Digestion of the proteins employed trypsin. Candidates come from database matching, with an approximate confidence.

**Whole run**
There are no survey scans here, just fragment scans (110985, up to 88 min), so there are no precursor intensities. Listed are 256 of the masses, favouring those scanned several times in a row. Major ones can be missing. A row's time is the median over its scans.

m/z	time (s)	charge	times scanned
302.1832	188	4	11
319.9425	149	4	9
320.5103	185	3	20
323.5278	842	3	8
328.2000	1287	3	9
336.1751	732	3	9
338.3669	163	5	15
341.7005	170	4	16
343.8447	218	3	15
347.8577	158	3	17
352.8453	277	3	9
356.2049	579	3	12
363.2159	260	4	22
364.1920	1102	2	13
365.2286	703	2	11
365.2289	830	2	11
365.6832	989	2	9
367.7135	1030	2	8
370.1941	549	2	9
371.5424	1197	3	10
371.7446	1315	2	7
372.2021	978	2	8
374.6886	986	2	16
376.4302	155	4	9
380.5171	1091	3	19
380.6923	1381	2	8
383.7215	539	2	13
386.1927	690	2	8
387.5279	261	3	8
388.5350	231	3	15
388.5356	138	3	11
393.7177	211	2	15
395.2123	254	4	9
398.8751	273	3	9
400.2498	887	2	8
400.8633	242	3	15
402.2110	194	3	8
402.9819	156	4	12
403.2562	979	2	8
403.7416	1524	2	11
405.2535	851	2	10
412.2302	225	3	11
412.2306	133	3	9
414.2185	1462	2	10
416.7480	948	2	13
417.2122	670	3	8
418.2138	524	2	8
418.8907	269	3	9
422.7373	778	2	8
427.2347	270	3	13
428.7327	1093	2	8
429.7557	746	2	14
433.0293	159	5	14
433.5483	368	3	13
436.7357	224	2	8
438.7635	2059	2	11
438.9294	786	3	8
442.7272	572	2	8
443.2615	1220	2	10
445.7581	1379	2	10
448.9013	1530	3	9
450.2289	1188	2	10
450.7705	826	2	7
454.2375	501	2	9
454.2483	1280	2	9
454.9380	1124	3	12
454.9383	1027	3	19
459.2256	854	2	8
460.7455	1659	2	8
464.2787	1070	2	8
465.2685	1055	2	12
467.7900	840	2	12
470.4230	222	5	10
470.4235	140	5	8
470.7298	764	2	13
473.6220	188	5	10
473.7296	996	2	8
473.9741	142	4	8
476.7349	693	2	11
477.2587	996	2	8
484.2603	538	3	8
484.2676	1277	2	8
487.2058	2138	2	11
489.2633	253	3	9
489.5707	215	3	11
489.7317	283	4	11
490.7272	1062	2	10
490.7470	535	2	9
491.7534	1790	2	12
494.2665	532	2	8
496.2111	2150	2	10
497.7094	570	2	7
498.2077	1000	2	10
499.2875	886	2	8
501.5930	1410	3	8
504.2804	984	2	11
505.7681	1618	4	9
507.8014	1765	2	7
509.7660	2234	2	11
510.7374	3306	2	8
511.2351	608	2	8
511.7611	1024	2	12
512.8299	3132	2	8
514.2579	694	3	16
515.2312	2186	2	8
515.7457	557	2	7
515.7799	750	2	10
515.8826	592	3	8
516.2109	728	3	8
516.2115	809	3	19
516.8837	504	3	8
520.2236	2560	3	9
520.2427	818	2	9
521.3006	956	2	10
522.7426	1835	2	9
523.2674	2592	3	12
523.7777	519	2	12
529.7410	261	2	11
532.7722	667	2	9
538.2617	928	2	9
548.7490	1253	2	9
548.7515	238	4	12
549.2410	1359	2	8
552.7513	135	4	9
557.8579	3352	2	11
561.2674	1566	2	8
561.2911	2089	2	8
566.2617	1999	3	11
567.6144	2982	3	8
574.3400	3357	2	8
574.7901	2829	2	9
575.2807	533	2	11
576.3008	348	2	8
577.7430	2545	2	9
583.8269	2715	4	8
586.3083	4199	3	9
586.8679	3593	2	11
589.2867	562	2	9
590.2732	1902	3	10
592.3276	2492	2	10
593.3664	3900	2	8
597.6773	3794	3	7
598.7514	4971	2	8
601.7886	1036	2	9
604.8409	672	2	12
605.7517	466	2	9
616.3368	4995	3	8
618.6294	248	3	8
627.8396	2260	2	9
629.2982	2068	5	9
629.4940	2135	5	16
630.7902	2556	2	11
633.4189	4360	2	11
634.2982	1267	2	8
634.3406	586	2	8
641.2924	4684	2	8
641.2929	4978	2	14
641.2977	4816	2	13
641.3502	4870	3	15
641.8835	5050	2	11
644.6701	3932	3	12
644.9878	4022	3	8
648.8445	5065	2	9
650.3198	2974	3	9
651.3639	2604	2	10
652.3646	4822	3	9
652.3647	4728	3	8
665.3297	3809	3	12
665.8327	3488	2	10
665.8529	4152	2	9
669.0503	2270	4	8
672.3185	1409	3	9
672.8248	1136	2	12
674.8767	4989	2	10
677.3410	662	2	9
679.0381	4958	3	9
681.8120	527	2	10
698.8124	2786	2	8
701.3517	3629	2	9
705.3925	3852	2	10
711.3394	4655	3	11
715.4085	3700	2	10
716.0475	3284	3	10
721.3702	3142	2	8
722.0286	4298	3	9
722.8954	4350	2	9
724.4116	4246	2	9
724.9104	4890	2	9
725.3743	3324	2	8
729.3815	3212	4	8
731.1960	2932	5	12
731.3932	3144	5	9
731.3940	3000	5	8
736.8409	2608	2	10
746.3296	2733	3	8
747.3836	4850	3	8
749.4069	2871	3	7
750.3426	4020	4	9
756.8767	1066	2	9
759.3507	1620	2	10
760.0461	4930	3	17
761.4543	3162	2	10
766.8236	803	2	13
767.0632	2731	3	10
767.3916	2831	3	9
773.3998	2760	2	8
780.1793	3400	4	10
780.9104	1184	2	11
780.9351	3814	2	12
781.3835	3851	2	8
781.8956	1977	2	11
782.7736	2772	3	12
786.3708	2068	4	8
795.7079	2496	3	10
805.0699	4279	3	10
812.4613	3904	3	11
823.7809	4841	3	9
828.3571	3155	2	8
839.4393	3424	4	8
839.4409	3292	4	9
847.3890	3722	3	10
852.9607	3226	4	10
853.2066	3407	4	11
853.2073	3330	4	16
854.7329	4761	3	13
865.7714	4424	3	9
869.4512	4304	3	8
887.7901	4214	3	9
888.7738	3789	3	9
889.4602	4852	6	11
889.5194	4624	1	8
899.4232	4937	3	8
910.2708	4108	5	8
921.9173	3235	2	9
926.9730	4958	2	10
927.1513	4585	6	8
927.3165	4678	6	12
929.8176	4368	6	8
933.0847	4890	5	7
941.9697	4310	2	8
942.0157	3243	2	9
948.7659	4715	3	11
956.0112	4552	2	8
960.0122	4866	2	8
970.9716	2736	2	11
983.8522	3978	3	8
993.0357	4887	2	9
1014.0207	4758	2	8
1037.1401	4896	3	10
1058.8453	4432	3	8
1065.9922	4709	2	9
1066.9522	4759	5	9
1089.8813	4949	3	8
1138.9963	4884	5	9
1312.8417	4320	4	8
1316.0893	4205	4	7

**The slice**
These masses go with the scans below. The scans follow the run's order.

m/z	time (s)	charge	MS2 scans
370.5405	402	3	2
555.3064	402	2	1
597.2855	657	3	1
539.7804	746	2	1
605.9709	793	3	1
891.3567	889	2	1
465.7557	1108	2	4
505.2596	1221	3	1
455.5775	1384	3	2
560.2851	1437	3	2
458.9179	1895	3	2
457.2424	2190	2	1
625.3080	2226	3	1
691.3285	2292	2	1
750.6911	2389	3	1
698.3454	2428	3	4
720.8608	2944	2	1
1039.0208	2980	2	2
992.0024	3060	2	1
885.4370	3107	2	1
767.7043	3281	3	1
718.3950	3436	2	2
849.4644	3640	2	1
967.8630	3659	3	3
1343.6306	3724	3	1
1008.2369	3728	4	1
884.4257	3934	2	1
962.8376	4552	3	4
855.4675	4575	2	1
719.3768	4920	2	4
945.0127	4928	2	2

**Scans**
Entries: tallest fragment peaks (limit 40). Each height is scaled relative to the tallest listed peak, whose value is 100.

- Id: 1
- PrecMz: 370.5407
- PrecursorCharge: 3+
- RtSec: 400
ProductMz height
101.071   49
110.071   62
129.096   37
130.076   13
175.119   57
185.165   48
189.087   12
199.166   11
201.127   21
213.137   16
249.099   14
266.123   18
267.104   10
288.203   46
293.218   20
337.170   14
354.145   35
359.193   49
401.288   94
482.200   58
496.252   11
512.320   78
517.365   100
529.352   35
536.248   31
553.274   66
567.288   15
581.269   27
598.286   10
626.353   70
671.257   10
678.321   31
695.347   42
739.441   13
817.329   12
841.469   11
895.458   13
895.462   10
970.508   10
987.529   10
Putative peptide: SEHQVQLIR (very high)
Identified fragments: 175.119 is y1 +R, 288.203 is y2 +I, 401.288 is y3 +L, 529.352 is y4 +Q, 354.145 is b3 +SEH, 482.200 is b4 +Q, 581.269 is b5 +V, 512.320 is y4-NH3, 739.441 is y6-NH3, 189.087 is a2, 553.274 is a5, 266.123 is HQ internal, 101.071 is immonium Q, 110.071 is immonium H

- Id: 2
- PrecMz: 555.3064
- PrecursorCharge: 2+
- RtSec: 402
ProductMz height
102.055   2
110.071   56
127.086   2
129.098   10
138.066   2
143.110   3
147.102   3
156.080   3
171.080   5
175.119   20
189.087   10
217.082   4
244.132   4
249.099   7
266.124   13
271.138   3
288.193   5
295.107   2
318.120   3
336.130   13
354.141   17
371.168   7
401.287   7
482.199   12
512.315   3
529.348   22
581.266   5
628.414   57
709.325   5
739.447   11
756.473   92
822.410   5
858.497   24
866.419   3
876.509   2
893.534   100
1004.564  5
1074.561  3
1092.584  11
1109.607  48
Same neutral mass as scan 1, at another charge and at about the same time. Shared peaks include scan 1's b3, b4, b5, y1, y3 and y4.
Putative peptide: SEHQVQLIR (very high)
Identified fragments: 175.119 is y1 +R, 401.287 is y3 +LI, 529.348 is y4 +Q, 628.414 is y5 +V, 756.473 is y6 +Q, 893.534 is y7 +H, 217.082 is b2 +SE, 354.141 is b3 +H, 482.199 is b4 +Q, 581.266 is b5 +V, 709.325 is b6 +Q, 822.410 is b7 +L, 512.315 is y4-NH3, 739.447 is y6-NH3, 876.509 is y7-NH3, 1004.564 is y8-H2O, 336.130 is b3-H2O, 189.087 is a2, 1109.607 is precursor, 266.124 is HQ internal, 102.055 is immonium E, 110.071 is immonium H

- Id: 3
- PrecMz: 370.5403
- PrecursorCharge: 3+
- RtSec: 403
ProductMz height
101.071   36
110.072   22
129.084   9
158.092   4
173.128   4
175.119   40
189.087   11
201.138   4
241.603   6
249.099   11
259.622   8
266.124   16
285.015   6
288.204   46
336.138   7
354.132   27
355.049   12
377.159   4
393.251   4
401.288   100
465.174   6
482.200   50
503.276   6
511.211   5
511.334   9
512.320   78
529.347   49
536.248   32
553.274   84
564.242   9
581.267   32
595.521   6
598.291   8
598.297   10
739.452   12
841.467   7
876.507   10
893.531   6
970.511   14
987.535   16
Same neutral mass as scan 2, at another charge and at about the same time. Shared peaks include scan 2's b4, b5, y1, y3, y4 and y7.
Putative peptide: SEHQVQLIR (very high)
Identified fragments: 175.119 is y1 +R, 288.204 is y2 +I, 401.288 is y3 +L, 529.347 is y4 +Q, 893.531 is y7 +HQV, 482.200 is b4, 241.603 is b4^2+, 581.267 is b5 +V, 158.092 is y1-NH3, 511.334 is y4-H2O, 512.320 is y4-NH3, 739.452 is y6-NH3, 876.507 is y7-NH3, 503.276 is y8-NH3^2+, 465.174 is b4-NH3, 564.242 is b5-NH3, 189.087 is a2, 553.274 is a5, 266.124 is HQ internal, 101.071 is immonium Q, 110.072 is immonium H

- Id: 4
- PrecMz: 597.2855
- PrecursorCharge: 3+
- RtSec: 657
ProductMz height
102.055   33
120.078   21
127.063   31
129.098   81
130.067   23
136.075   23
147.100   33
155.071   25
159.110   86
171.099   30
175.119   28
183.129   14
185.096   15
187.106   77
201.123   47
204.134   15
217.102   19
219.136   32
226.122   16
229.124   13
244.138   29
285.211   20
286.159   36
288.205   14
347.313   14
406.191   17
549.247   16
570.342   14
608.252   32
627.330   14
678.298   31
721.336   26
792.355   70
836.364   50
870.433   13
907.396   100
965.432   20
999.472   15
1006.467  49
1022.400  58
Putative peptide: KNQQLEEELEESDAK (high)
Identified fragments: 549.247 is y5, 678.298 is y6 +E, 870.433 is b7, 999.472 is b8 +E, 201.123 is y2-NH3, 226.122 is b2-NH3, 102.055 is immonium E

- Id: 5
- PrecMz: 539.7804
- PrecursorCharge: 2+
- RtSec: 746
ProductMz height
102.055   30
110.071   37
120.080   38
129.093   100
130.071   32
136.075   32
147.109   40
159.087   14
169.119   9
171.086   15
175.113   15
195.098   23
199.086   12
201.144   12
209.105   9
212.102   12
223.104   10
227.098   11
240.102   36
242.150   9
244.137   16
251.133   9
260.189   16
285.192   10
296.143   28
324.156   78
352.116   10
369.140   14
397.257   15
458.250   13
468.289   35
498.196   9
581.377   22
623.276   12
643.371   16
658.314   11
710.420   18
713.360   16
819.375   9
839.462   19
Putative peptide: [-17.0265]-QQEEIAHIK (very high)
Identified fragments: 397.257 is y3 +HIK, 468.289 is y4 +A, 581.377 is y5 +I, 710.420 is y6 +E, 839.462 is y7 +E, 369.140 is b3 +[-17.0265]-QQE, 352.116 is b3-NH3, 212.102 is a2, 102.055 is immonium E, 110.071 is immonium H

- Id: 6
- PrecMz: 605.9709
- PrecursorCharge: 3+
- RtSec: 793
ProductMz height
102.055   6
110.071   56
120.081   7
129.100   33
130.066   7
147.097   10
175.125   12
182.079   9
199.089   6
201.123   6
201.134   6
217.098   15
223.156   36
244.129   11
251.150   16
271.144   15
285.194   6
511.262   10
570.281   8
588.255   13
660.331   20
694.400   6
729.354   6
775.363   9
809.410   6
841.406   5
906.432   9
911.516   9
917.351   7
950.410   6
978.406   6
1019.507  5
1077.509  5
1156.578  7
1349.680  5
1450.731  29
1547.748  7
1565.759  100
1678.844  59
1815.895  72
Putative peptide: HIDTAAIYRN[+0.9840]EEAVGR (moderate)
Identified fragments: 660.331 is y6, 775.363 is y7 +N[+0.9840], 1349.680 is y12, 1450.731 is y13 +T, 1565.759 is y14 +D, 1678.844 is y15 +I, 251.150 is b2 +HI, 1156.578 is b10, 1547.748 is y14-H2O, 570.281 is b10-NH3^2+, 223.156 is a2, 1815.895 is precursor, 244.129 is TAA internal, 102.055 is immonium E, 110.071 is immonium H

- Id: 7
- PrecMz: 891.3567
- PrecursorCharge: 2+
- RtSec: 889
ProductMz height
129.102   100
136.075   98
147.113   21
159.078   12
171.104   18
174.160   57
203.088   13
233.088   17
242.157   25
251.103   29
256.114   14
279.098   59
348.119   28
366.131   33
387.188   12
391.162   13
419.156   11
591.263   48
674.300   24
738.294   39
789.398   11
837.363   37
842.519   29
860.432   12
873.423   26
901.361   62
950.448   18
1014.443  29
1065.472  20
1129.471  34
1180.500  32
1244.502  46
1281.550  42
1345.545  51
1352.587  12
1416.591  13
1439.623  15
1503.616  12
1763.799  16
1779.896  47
Putative peptide: YDSATDDLYM[+15.9949]GEEEK (very high)
Identified fragments: 147.113 is y1 +K, 591.263 is y5, 738.294 is y6 +M[+15.9949], 901.361 is y7 +Y, 1014.443 is y8 +L, 1129.471 is y9 +D, 1244.502 is y10 +D, 1345.545 is y11 +T, 1416.591 is y12 +A, 1503.616 is y13 +S, 279.098 is b2 +YD, 366.131 is b3 +S, 129.102 is y1-H2O, 387.188 is y3-H2O, 674.300 is y6-CH4SO, 837.363 is y7-CH4SO, 950.448 is y8-CH4SO, 1065.472 is y9-CH4SO, 1180.500 is y10-CH4SO, 1281.550 is y11-CH4SO, 1352.587 is y12-CH4SO, 1439.623 is y13-CH4SO, 348.119 is b3-H2O, 419.156 is b4-H2O, 251.103 is a2, 159.078 is SA internal, 136.075 is immonium Y

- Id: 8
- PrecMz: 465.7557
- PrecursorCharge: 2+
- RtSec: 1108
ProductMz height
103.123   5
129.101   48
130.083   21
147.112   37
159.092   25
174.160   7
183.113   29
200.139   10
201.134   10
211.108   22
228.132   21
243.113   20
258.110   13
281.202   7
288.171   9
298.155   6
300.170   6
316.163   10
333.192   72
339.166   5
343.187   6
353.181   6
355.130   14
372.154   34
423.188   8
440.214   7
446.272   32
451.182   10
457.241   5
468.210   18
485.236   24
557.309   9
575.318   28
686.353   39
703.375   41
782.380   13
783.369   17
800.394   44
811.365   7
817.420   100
Putative peptide: LNQEIWK (very high)
Identified fragments: 147.112 is y1 +K, 333.192 is y2 +W, 446.272 is y3 +I, 575.318 is y4 +E, 703.375 is y5 +Q, 817.420 is y6 +N, 228.132 is b2 +LN, 485.236 is b4 +QE, 129.101 is y1-H2O, 316.163 is y2-NH3, 557.309 is y4-H2O, 686.353 is y5-NH3, 343.187 is y5-H2O^2+, 800.394 is y6-NH3, 211.108 is b2-NH3, 339.166 is b3-NH3, 468.210 is b4-NH3, 200.139 is a2, 457.241 is precursor-NH3^2+, 258.110 is QE internal, 300.170 is IW internal, 372.154 is NQE internal, 159.092 is immonium W

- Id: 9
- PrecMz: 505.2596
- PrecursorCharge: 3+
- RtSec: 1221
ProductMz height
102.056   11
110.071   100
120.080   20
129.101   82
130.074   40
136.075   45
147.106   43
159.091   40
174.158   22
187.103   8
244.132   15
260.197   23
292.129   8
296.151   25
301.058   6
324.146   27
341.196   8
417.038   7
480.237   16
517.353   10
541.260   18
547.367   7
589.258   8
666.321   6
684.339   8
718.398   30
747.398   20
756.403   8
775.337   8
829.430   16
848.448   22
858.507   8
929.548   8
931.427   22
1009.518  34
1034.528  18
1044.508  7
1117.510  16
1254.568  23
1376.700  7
Putative peptide: HWGVWTSERDLK (high)
Identified fragments: 260.197 is y2 +LK, 747.398 is y6, 848.448 is y7 +T, 1034.528 is y8 +W, 1376.700 is y11 +WGV, 324.146 is b2 +HW, 480.237 is b4 +GV, 666.321 is b5 +W, 1254.568 is b10, 129.101 is y1-H2O, 296.151 is a2, 102.056 is immonium E, 110.071 is immonium H, 159.091 is immonium W

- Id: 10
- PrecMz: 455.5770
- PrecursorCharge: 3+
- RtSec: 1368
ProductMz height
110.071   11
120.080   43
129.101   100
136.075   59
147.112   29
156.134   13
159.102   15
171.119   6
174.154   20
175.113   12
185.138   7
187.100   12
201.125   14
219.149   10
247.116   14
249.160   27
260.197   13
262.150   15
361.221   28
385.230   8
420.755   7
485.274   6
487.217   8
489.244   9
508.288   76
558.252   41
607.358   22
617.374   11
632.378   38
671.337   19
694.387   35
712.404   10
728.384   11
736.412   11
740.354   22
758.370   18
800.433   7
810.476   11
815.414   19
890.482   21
Putative peptide: KGGEGEISVFVSR (very high)
Identified fragments: 262.150 is y2 +SR, 361.221 is y3 +V, 508.288 is y4 +F, 607.358 is y5 +V, 694.387 is y6 +S, 558.252 is b6, 671.337 is b7 +I, 758.370 is b8 +S, 740.354 is b8-H2O, 120.080 is immonium F

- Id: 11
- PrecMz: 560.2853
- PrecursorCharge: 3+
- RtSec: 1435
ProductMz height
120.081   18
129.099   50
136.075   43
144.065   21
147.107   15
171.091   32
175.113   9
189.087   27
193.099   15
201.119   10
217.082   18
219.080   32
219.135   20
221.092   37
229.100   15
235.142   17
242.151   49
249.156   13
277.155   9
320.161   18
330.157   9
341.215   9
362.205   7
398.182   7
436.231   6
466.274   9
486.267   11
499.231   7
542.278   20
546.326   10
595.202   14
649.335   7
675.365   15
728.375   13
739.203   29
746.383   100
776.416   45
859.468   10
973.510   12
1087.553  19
Putative peptide: DTLYVNNIPYHTTK (very high)
Identified fragments: 486.267 is y4, 649.335 is y5 +Y, 746.383 is y6 +P, 859.468 is y7 +I, 973.510 is y8 +N, 1087.553 is y9 +N, 217.082 is b2 +DT, 728.375 is y6-H2O, 189.087 is a2, 398.182 is PYH internal, 499.231 is PYHT internal, 136.075 is immonium Y

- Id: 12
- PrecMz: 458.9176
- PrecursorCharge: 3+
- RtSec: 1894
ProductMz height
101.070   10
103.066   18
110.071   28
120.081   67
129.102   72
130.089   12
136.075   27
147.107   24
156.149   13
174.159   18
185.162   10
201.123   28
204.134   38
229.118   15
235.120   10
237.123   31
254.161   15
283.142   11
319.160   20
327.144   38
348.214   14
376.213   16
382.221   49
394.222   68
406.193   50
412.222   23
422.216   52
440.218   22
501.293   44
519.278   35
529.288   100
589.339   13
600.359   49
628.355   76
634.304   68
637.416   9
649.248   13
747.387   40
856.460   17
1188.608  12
Putative peptide: RPQFVIDISDGK (very high)
Identified fragments: 204.134 is y2 +GK, 319.160 is y3 +D, 406.193 is y4 +S, 519.278 is y5 +I, 634.304 is y6 +D, 747.387 is y7 +I, 254.161 is b2 +RP, 382.221 is b3 +Q, 529.288 is b4 +F, 628.355 is b5 +V, 856.460 is b7 +ID, 129.102 is y1-H2O, 501.293 is a4, 600.359 is a5, 201.123 is IS internal, 229.118 is ID internal, 101.070 is immonium Q, 120.081 is immonium F

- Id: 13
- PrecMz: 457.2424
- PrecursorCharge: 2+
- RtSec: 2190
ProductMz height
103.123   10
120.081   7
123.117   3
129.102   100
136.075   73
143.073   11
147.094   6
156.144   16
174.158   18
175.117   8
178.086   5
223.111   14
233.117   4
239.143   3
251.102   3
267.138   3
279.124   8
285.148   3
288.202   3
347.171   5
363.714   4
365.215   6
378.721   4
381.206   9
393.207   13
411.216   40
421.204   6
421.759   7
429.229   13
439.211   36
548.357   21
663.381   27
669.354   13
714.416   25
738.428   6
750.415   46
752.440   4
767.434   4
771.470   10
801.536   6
Putative peptide: YSDFLLR (low); or YSDFILR (low)
The I/L forms fit the peaks equally well.
Identified fragments, taking the likeliest candidate: 175.117 is y1 +R, 288.202 is y2 +L, 548.357 is y4 +FL, 663.381 is y5 +D, 750.415 is y6 +S, 251.102 is b2 +YS, 120.081 is immonium F, 136.075 is immonium Y

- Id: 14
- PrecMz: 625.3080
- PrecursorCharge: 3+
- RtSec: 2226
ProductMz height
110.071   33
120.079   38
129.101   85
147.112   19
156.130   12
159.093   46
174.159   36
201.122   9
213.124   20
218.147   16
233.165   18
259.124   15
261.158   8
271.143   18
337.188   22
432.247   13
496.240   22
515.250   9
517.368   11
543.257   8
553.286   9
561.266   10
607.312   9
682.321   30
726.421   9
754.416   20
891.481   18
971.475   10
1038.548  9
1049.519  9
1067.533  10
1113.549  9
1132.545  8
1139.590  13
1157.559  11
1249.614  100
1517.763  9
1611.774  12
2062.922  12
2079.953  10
Putative peptide: IFIDQFHQQYGSFN[+0.9840]K as its M+1 isotope (very low); or IFIDQFHQQYGSFNK as its M+2 isotope (very low)
Deamidation and a 13C precursor both add about 1 Da.
Identified fragments, taking the likeliest candidate: 147.112 is y1 +K, 496.240 is y4 +SFN[+0.9840], 261.158 is b2 +IF, 1157.559 is b9, 1611.774 is b13, 129.101 is y1-H2O, 233.165 is a2, 110.071 is immonium H, 120.079 is immonium F

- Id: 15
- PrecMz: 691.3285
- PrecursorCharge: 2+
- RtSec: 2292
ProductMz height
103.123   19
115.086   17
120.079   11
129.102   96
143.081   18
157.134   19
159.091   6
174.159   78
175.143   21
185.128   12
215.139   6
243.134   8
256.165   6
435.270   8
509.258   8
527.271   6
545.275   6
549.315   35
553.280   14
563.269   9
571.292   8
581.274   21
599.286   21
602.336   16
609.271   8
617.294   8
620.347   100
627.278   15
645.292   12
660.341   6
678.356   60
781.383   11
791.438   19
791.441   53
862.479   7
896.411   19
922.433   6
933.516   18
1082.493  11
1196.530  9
Putative peptide: AINWDTTFEQR as its M+1 isotope (moderate)
Identified fragments: 781.383 is y6, 896.411 is y7 +D, 1082.493 is y8 +W, 1196.530 is y9 +N, 185.128 is b2 +AI, 157.134 is a2, 120.079 is immonium F, 159.091 is immonium W

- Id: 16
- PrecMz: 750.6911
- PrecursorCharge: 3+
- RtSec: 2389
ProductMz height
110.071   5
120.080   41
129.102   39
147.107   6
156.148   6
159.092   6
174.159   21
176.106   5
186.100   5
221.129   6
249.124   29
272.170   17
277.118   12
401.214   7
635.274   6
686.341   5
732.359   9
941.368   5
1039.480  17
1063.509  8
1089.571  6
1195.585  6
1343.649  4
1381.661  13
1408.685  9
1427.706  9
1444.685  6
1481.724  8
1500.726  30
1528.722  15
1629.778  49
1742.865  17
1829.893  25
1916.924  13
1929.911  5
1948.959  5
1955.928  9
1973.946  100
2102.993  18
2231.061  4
Putative peptide: FEGSSITFWRPPTNNDEPR (very high)
Identified fragments: 272.170 is y2 +PR, 401.214 is y3 +E, 1039.480 is y9, 1195.585 is y10 +R, 1381.661 is y11 +W, 1528.722 is y12 +F, 1629.778 is y13 +T, 1742.865 is y14 +I, 1829.893 is y15 +S, 1916.924 is y16 +S, 1973.946 is y17 +G, 2102.993 is y18 +E, 277.118 is b2 +FE, 1955.928 is y17-H2O, 249.124 is a2, 120.080 is immonium F, 159.092 is immonium W

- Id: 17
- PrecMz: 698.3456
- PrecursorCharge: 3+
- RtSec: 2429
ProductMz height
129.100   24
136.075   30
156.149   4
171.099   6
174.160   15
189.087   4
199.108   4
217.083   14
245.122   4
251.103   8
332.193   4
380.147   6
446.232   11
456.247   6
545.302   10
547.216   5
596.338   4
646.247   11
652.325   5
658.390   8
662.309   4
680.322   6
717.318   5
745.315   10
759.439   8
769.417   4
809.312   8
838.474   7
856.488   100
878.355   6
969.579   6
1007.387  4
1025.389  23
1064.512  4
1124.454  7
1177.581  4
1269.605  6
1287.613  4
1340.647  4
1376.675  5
Putative peptide: TDYPGTENM[+15.9949]VIPTIVNAGGK (very high)
Identified fragments: 332.193 is y4, 446.232 is y5 +N, 545.302 is y6 +V, 658.390 is y7 +I, 759.439 is y8 +T, 856.488 is y9 +P, 969.579 is y10 +I, 217.083 is b2 +TD, 380.147 is b3 +Y, 878.355 is b8, 1025.389 is b9 +M[+15.9949], 1124.454 is b10 +V, 838.474 is y9-H2O, 1007.387 is b9-H2O, 189.087 is a2, 199.108 is PT internal, 596.338 is PTIVNA internal, 646.247 is PGTENM[+15.9949] internal, 136.075 is immonium Y

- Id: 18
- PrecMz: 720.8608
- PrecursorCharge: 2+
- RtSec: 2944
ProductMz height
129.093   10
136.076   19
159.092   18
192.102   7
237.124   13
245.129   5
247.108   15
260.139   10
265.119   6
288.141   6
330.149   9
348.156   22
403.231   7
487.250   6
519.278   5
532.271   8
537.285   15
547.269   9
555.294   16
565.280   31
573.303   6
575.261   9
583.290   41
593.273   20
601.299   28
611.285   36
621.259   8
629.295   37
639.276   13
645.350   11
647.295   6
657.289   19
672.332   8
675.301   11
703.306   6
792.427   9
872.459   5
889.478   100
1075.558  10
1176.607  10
Putative peptide: YTTWPFIENAAK (very high)
Identified fragments: 403.231 is y4, 532.271 is y5 +E, 792.427 is y7 +FI, 889.478 is y8 +P, 1075.558 is y9 +W, 1176.607 is y10 +T, 265.119 is b2 +YT, 872.459 is y8-NH3, 247.108 is b2-H2O, 348.156 is b3-H2O, 237.124 is a2, 245.129 is PF internal, 601.299 is PFIEN internal, 672.332 is PFIENA internal, 136.076 is immonium Y, 159.092 is immonium W

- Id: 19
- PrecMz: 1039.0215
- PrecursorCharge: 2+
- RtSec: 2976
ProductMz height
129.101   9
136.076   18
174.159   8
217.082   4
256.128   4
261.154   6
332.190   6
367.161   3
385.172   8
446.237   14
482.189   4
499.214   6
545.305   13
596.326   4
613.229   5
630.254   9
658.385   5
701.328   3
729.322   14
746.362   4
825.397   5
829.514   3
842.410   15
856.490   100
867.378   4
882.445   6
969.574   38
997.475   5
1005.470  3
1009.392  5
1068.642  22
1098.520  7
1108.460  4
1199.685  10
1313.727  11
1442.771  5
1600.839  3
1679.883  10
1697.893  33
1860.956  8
Compared with scan 17, this peptide measures about 15.99 Da lighter. Shared peaks include that scan's b2, y4, y5, y6, y7, y9 and y10. Moved by the same mass: that scan's b9 to 1009.392, b10 to 1108.460.
Putative peptide: TDYPGTENMVIPTIVNAGGK (very high)
Identified fragments: 261.154 is y3 +GGK, 332.190 is y4 +A, 446.237 is y5 +N, 545.305 is y6 +V, 658.385 is y7 +I, 856.490 is y9 +PT, 969.574 is y10 +I, 1068.642 is y11 +V, 1199.685 is y12 +M, 1313.727 is y13 +N, 1442.771 is y14 +E, 1600.839 is y16 +GT, 1697.893 is y17 +P, 1860.956 is y18 +Y, 217.082 is b2 +TD, 1009.392 is b9, 1108.460 is b10 +V, 129.101 is y1-H2O, 1679.883 is y17-H2O, 256.128 is PGT internal, 385.172 is PGTE internal, 499.214 is PGTEN internal, 630.254 is PGTENM internal, 136.076 is immonium Y

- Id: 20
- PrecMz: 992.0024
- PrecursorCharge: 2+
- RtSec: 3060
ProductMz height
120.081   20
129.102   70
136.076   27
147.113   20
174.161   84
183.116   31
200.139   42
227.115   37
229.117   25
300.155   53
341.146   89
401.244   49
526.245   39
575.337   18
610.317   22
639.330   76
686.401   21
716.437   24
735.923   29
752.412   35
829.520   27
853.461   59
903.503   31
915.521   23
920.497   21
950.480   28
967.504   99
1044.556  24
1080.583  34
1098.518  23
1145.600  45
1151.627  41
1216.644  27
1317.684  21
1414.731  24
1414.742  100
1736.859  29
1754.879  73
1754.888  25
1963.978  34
Putative peptide: Q[+0.9840]VPENPTATEADIQDILK (moderate); or QVPENPTATEADIQDILK as its M+1 isotope (very low)
Deamidation and a 13C precursor both add about 1 Da.
Identified fragments, taking the likeliest candidate: 147.113 is y1 +K, 915.521 is y8, 1044.556 is y9 +E, 1145.600 is y10 +T, 1216.644 is y11 +A, 1317.684 is y12 +T, 1414.742 is y13 +P, 1754.879 is y16 +PEN, 229.117 is b2 +Q[+0.9840]V, 129.102 is y1-H2O, 1736.859 is y16-H2O, 300.155 is ADI internal, 341.146 is PEN internal

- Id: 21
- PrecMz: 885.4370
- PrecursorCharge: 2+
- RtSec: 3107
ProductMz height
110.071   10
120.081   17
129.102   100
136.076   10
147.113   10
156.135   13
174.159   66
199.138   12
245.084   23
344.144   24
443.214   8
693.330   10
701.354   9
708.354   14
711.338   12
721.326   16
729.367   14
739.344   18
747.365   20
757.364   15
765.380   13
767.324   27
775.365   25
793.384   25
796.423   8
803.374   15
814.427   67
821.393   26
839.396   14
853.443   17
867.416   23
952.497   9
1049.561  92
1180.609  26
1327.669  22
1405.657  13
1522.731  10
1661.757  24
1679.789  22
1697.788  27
Putative peptide: EDVVFMPVSGYTGAGLK (high)
Identified fragments: 147.113 is y1 +K, 853.443 is y9, 952.497 is y10 +V, 1049.561 is y11 +P, 1180.609 is y12 +M, 1327.669 is y13 +F, 344.144 is b3 +EDV, 443.214 is b4 +V, 721.326 is b6 +FM, 129.102 is y1-H2O, 693.330 is a6, 120.081 is immonium F, 136.076 is immonium Y

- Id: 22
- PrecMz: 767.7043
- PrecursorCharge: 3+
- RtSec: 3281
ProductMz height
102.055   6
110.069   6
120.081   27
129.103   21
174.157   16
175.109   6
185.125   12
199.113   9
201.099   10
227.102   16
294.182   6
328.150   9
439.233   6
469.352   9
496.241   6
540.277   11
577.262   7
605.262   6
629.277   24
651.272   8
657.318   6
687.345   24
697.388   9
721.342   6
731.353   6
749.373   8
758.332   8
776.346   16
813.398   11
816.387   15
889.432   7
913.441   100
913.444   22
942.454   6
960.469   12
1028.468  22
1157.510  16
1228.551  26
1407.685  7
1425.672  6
Putative peptide: IAPETSVDFIAEDPEFTTYR (very high)
Identified fragments: 439.233 is y3 +TYR, 540.277 is y4 +T, 687.345 is y5 +F, 816.387 is y6 +E, 913.441 is y7 +P, 1028.468 is y8 +D, 1157.510 is y9 +E, 1228.551 is y10 +A, 185.125 is b2 +IA, 813.398 is b8, 960.469 is b9 +F, 942.454 is b9-H2O, 227.102 is PE internal, 328.150 is PET internal, 629.277 is PETSVD internal, 102.055 is immonium E, 120.081 is immonium F

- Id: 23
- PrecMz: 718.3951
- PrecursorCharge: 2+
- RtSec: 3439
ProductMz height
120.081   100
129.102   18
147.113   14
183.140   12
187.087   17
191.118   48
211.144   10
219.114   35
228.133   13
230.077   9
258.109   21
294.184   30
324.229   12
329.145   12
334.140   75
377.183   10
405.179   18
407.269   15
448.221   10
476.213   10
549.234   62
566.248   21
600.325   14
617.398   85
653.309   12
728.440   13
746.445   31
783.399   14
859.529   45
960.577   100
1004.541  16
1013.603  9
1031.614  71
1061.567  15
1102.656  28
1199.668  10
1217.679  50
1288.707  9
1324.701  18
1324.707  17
Putative peptide: FADAATLEPIIFK (very high)
Identified fragments: 147.113 is y1 +K, 294.184 is y2 +F, 407.269 is y3 +I, 617.398 is y5 +PI, 746.445 is y6 +E, 859.529 is y7 +L, 960.577 is y8 +T, 1031.614 is y9 +A, 1102.656 is y10 +A, 1217.679 is y11 +D, 1288.707 is y12 +A, 219.114 is b2 +FA, 334.140 is b3 +D, 405.179 is b4 +A, 476.213 is b5 +A, 129.102 is y1-H2O, 728.440 is y6-H2O, 1013.603 is y9-H2O, 1199.668 is y11-H2O, 191.118 is a2, 377.183 is a4, 448.221 is a5, 211.144 is PI internal, 258.109 is ADA internal, 324.229 is PII internal, 329.145 is ADAA internal, 120.081 is immonium F

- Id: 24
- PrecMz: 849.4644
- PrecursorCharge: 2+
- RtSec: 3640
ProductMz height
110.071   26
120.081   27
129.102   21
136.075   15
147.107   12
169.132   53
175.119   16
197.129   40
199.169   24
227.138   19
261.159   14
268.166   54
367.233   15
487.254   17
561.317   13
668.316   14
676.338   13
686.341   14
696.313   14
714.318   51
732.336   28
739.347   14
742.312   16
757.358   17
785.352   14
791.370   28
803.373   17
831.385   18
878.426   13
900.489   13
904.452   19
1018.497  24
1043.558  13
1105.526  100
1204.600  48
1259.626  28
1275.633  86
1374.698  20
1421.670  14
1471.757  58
Putative peptide: LIPVAVSNLDDISWR (very high)
Identified fragments: 175.119 is y1 +R, 561.317 is y4 +ISW, 676.338 is y5 +D, 791.370 is y6 +D, 904.452 is y7 +L, 1018.497 is y8 +N, 1105.526 is y9 +S, 1204.600 is y10 +V, 1275.633 is y11 +A, 1374.698 is y12 +V, 1471.757 is y13 +P, 169.132 is PV-CO internal, 197.129 is PV internal, 268.166 is PVA internal, 367.233 is PVAV internal

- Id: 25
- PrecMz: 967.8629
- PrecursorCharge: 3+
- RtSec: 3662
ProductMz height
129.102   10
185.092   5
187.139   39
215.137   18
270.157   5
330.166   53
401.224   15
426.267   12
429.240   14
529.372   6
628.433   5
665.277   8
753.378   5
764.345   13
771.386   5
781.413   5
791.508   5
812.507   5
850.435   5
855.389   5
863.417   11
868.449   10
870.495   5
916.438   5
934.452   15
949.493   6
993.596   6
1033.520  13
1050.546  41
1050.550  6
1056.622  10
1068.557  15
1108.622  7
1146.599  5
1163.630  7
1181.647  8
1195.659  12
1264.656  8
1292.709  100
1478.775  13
Putative peptide: TIDVPSLKPEESVTIPSDTTYVVAVLK (high)
Identified fragments: 529.372 is y5, 628.433 is y6 +V, 791.508 is y7 +Y, 993.596 is y9 +TT, 1108.622 is y10 +D, 1195.659 is y11 +S, 1292.709 is y12 +P, 215.137 is b2 +TI, 330.166 is b3 +D, 429.240 is b4 +V, 129.102 is y1-H2O, 1478.775 is b14-H2O, 185.092 is PS internal, 665.277 is PSDTTY internal

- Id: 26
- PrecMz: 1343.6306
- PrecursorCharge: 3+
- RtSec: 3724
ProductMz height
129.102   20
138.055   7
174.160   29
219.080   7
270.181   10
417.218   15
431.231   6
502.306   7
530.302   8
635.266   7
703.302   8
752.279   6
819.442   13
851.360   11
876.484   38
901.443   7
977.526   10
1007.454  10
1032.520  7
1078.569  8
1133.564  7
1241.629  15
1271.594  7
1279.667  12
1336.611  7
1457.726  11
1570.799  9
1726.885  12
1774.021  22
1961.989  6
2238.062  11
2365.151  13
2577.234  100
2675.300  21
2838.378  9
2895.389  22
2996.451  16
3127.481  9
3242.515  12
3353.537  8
Putative peptide: VVAM[+15.9949]LQQDMTGYVPDADSEHVGVITDYTTPGLTDFVK (high)
Identified fragments: 876.484 is y8, 977.526 is y9 +T, 1078.569 is y10 +T, 1241.629 is y11 +Y, 1457.726 is y13 +TD, 1570.799 is y14 +I, 1726.885 is y16 +GV, 2365.151 is y22, 2577.234 is y24 +PD, 270.181 is b3 +VVA, 417.218 is b4 +M[+15.9949], 530.302 is b5 +L, 901.443 is b8 +QQD, 129.102 is y1-H2O, 3353.537 is y31-H2O, 502.306 is a5, 219.080 is AM[+15.9949] internal, 431.231 is VAM[+15.9949]L internal

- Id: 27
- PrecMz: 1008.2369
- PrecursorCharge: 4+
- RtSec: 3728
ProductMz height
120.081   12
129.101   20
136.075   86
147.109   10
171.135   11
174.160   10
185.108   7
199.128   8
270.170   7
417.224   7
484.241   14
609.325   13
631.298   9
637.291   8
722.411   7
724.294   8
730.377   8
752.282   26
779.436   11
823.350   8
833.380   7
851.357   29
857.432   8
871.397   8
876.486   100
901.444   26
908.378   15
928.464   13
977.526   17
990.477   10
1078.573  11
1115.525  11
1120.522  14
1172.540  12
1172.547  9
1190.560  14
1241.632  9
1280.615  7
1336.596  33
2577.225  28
Putative peptide: VVAM[+15.9949]LQQDMTGYVPDADSEHVGVITDYTTPGLTDFVK as its M+1 isotope (high)
Identified fragments: 609.325 is y5, 722.411 is y6 +L, 779.436 is y7 +G, 876.486 is y8 +P, 977.526 is y9 +T, 1078.573 is y10 +T, 1241.632 is y11 +Y, 2577.225 is y24, 417.224 is b4, 901.444 is b8, 1190.560 is b11 +MTG, 129.101 is y1-H2O, 1280.615 is y24-NH3^2+, 1115.525 is b10-H2O, 1172.547 is b11-H2O, 1336.596 is b12-NH3, 484.241 is PGLTD internal, 120.081 is immonium F, 136.075 is immonium Y

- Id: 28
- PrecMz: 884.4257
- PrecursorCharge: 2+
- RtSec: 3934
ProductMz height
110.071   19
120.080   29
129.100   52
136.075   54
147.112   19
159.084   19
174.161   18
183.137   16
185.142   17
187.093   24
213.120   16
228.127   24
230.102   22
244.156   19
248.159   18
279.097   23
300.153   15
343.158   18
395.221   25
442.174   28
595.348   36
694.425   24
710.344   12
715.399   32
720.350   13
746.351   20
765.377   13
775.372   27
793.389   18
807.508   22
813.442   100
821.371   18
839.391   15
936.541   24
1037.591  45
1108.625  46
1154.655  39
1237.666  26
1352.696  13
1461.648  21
Putative peptide: ADNNDEATEIVSLFTK as its M+1 isotope (very high)
Identified fragments: 147.112 is y1 +K, 248.159 is y2 +T, 395.221 is y3 +F, 595.348 is y5 +SL, 694.425 is y6 +V, 807.508 is y7 +I, 936.541 is y8 +E, 1037.591 is y9 +T, 1108.625 is y10 +A, 1237.666 is y11 +E, 1352.696 is y12 +D, 839.391 is y15-H2O^2+, 120.080 is immonium F

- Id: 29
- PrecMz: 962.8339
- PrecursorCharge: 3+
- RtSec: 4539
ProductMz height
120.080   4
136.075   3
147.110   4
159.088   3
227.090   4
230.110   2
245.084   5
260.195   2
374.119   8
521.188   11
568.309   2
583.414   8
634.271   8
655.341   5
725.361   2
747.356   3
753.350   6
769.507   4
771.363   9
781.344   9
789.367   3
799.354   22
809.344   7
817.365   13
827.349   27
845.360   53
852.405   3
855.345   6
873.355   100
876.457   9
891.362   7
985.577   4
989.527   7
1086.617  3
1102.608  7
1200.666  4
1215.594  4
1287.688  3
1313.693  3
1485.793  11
Putative peptide: [+42.0106]-SDEFIIKPENVSPTSNTSEWPLLLK (very high)
Identified fragments: 147.110 is y1 +K, 260.195 is y2 +L, 583.414 is y5 +PLL, 769.507 is y6 +W, 985.577 is y8 +SE, 1086.617 is y9 +T, 1200.666 is y10 +N, 1287.688 is y11 +S, 1485.793 is y13 +PT, 374.119 is b3 +[+42.0106]-SDE, 521.188 is b4 +F, 634.271 is b5 +I, 747.356 is b6 +I, 1215.594 is b10, 120.080 is immonium F

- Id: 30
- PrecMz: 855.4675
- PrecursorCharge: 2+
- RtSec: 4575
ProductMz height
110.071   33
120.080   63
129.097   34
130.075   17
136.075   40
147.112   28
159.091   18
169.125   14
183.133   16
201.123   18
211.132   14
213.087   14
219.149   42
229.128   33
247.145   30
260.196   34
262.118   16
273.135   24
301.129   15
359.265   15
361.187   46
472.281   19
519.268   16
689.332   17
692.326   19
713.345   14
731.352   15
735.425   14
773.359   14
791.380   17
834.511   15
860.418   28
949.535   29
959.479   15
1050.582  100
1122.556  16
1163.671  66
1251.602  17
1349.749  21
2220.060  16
Putative peptide: VFNWLTDVNYVVLK (very high)
Identified fragments: 147.112 is y1 +K, 260.196 is y2 +L, 359.265 is y3 +V, 834.511 is y7, 949.535 is y8 +D, 1050.582 is y9 +T, 1163.671 is y10 +L, 1349.749 is y11 +W, 247.145 is b2 +VF, 361.187 is b3 +N, 219.149 is a2, 262.118 is FN internal, 273.135 is NW-CO internal, 301.129 is NW internal, 120.080 is immonium F, 136.075 is immonium Y, 159.091 is immonium W

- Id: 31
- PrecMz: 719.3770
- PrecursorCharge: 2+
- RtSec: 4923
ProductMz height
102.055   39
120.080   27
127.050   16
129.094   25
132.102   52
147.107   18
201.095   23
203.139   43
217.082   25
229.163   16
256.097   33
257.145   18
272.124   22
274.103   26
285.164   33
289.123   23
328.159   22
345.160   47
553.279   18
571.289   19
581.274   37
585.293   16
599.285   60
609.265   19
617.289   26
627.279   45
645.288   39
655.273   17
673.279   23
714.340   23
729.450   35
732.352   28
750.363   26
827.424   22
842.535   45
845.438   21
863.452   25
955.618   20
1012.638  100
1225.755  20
Putative peptide: TSTIEAFLVGSEAL (high)
Identified fragments: 132.102 is y1 +L, 203.139 is y2 +A, 750.363 is b7, 863.452 is b8 +L, 272.124 is b3-H2O, 585.293 is b6-H2O, 732.352 is b7-H2O, 845.438 is b8-H2O, 274.103 is GSE internal, 102.055 is immonium E, 120.080 is immonium F

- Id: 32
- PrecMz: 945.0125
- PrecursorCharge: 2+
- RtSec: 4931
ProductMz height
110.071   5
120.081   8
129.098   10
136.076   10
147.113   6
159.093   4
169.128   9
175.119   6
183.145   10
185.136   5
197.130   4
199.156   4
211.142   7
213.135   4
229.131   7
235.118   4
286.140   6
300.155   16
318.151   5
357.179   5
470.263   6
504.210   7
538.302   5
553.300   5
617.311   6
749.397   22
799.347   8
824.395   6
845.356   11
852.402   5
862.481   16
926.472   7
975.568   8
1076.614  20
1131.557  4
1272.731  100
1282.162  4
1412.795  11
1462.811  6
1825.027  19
Putative peptide: ALDLGM[+15.9949]PVTLIGEAVFAR (high)
Identified fragments: 175.119 is y1 +R, 749.397 is y7, 862.481 is y8 +I, 975.568 is y9 +L, 1076.614 is y10 +T, 1272.731 is y12 +PV, 300.155 is b3 +ALD, 470.263 is b5 +LG, 229.131 is y2-NH3, 1412.795 is y14-CH4SO, 553.300 is b6-CH4SO, 197.130 is PV internal, 286.140 is DLG internal, 318.151 is LGM[+15.9949] internal, 357.179 is GEAV internal, 120.081 is immonium F

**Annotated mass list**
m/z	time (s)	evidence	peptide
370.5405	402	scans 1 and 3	SEHQVQLIR
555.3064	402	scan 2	SEHQVQLIR
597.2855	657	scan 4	KNQQLEEELEESDAK
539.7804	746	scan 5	[-17.0265]-QQEEIAHIK
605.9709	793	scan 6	HIDTAAIYRN[+0.9840]EEAVGR (uncertain)
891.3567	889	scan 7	YDSATDDLYM[+15.9949]GEEEK
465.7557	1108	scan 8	LNQEIWK
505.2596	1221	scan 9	HWGVWTSERDLK
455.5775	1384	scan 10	KGGEGEISVFVSR
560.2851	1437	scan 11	DTLYVNNIPYHTTK
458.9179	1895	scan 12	RPQFVIDISDGK
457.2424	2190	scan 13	YSDFLLR (I or L uncertain)
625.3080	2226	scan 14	IFIDQFHQQYGSFN[+0.9840]K as its M+1 isotope (only a guess)
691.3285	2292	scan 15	AINWDTTFEQR as its M+1 isotope (uncertain)
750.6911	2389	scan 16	FEGSSITFWRPPTNNDEPR
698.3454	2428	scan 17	TDYPGTENM[+15.9949]VIPTIVNAGGK
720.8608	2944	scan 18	YTTWPFIENAAK
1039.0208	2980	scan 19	TDYPGTENMVIPTIVNAGGK
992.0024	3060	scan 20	Q[+0.9840]VPENPTATEADIQDILK (uncertain)
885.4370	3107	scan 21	EDVVFMPVSGYTGAGLK
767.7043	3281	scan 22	IAPETSVDFIAEDPEFTTYR
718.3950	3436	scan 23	FADAATLEPIIFK
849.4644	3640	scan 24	LIPVAVSNLDDISWR
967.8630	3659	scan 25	TIDVPSLKPEESVTIPSDTTYVVAVLK
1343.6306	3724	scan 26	VVAM[+15.9949]LQQDMTGYVPDADSEHVGVITDYTTPGLTDFVK
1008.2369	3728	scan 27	VVAM[+15.9949]LQQDMTGYVPDADSEHVGVITDYTTPGLTDFVK as its M+1 isotope
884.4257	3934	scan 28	ADNNDEATEIVSLFTK as its M+1 isotope
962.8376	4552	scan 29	[+42.0106]-SDEFIIKPENVSPTSNTSEWPLLLK
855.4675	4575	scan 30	VFNWLTDVNYVVLK
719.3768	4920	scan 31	TSTIEAFLVGSEAL
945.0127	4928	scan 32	ALDLGM[+15.9949]PVTLIGEAVFAR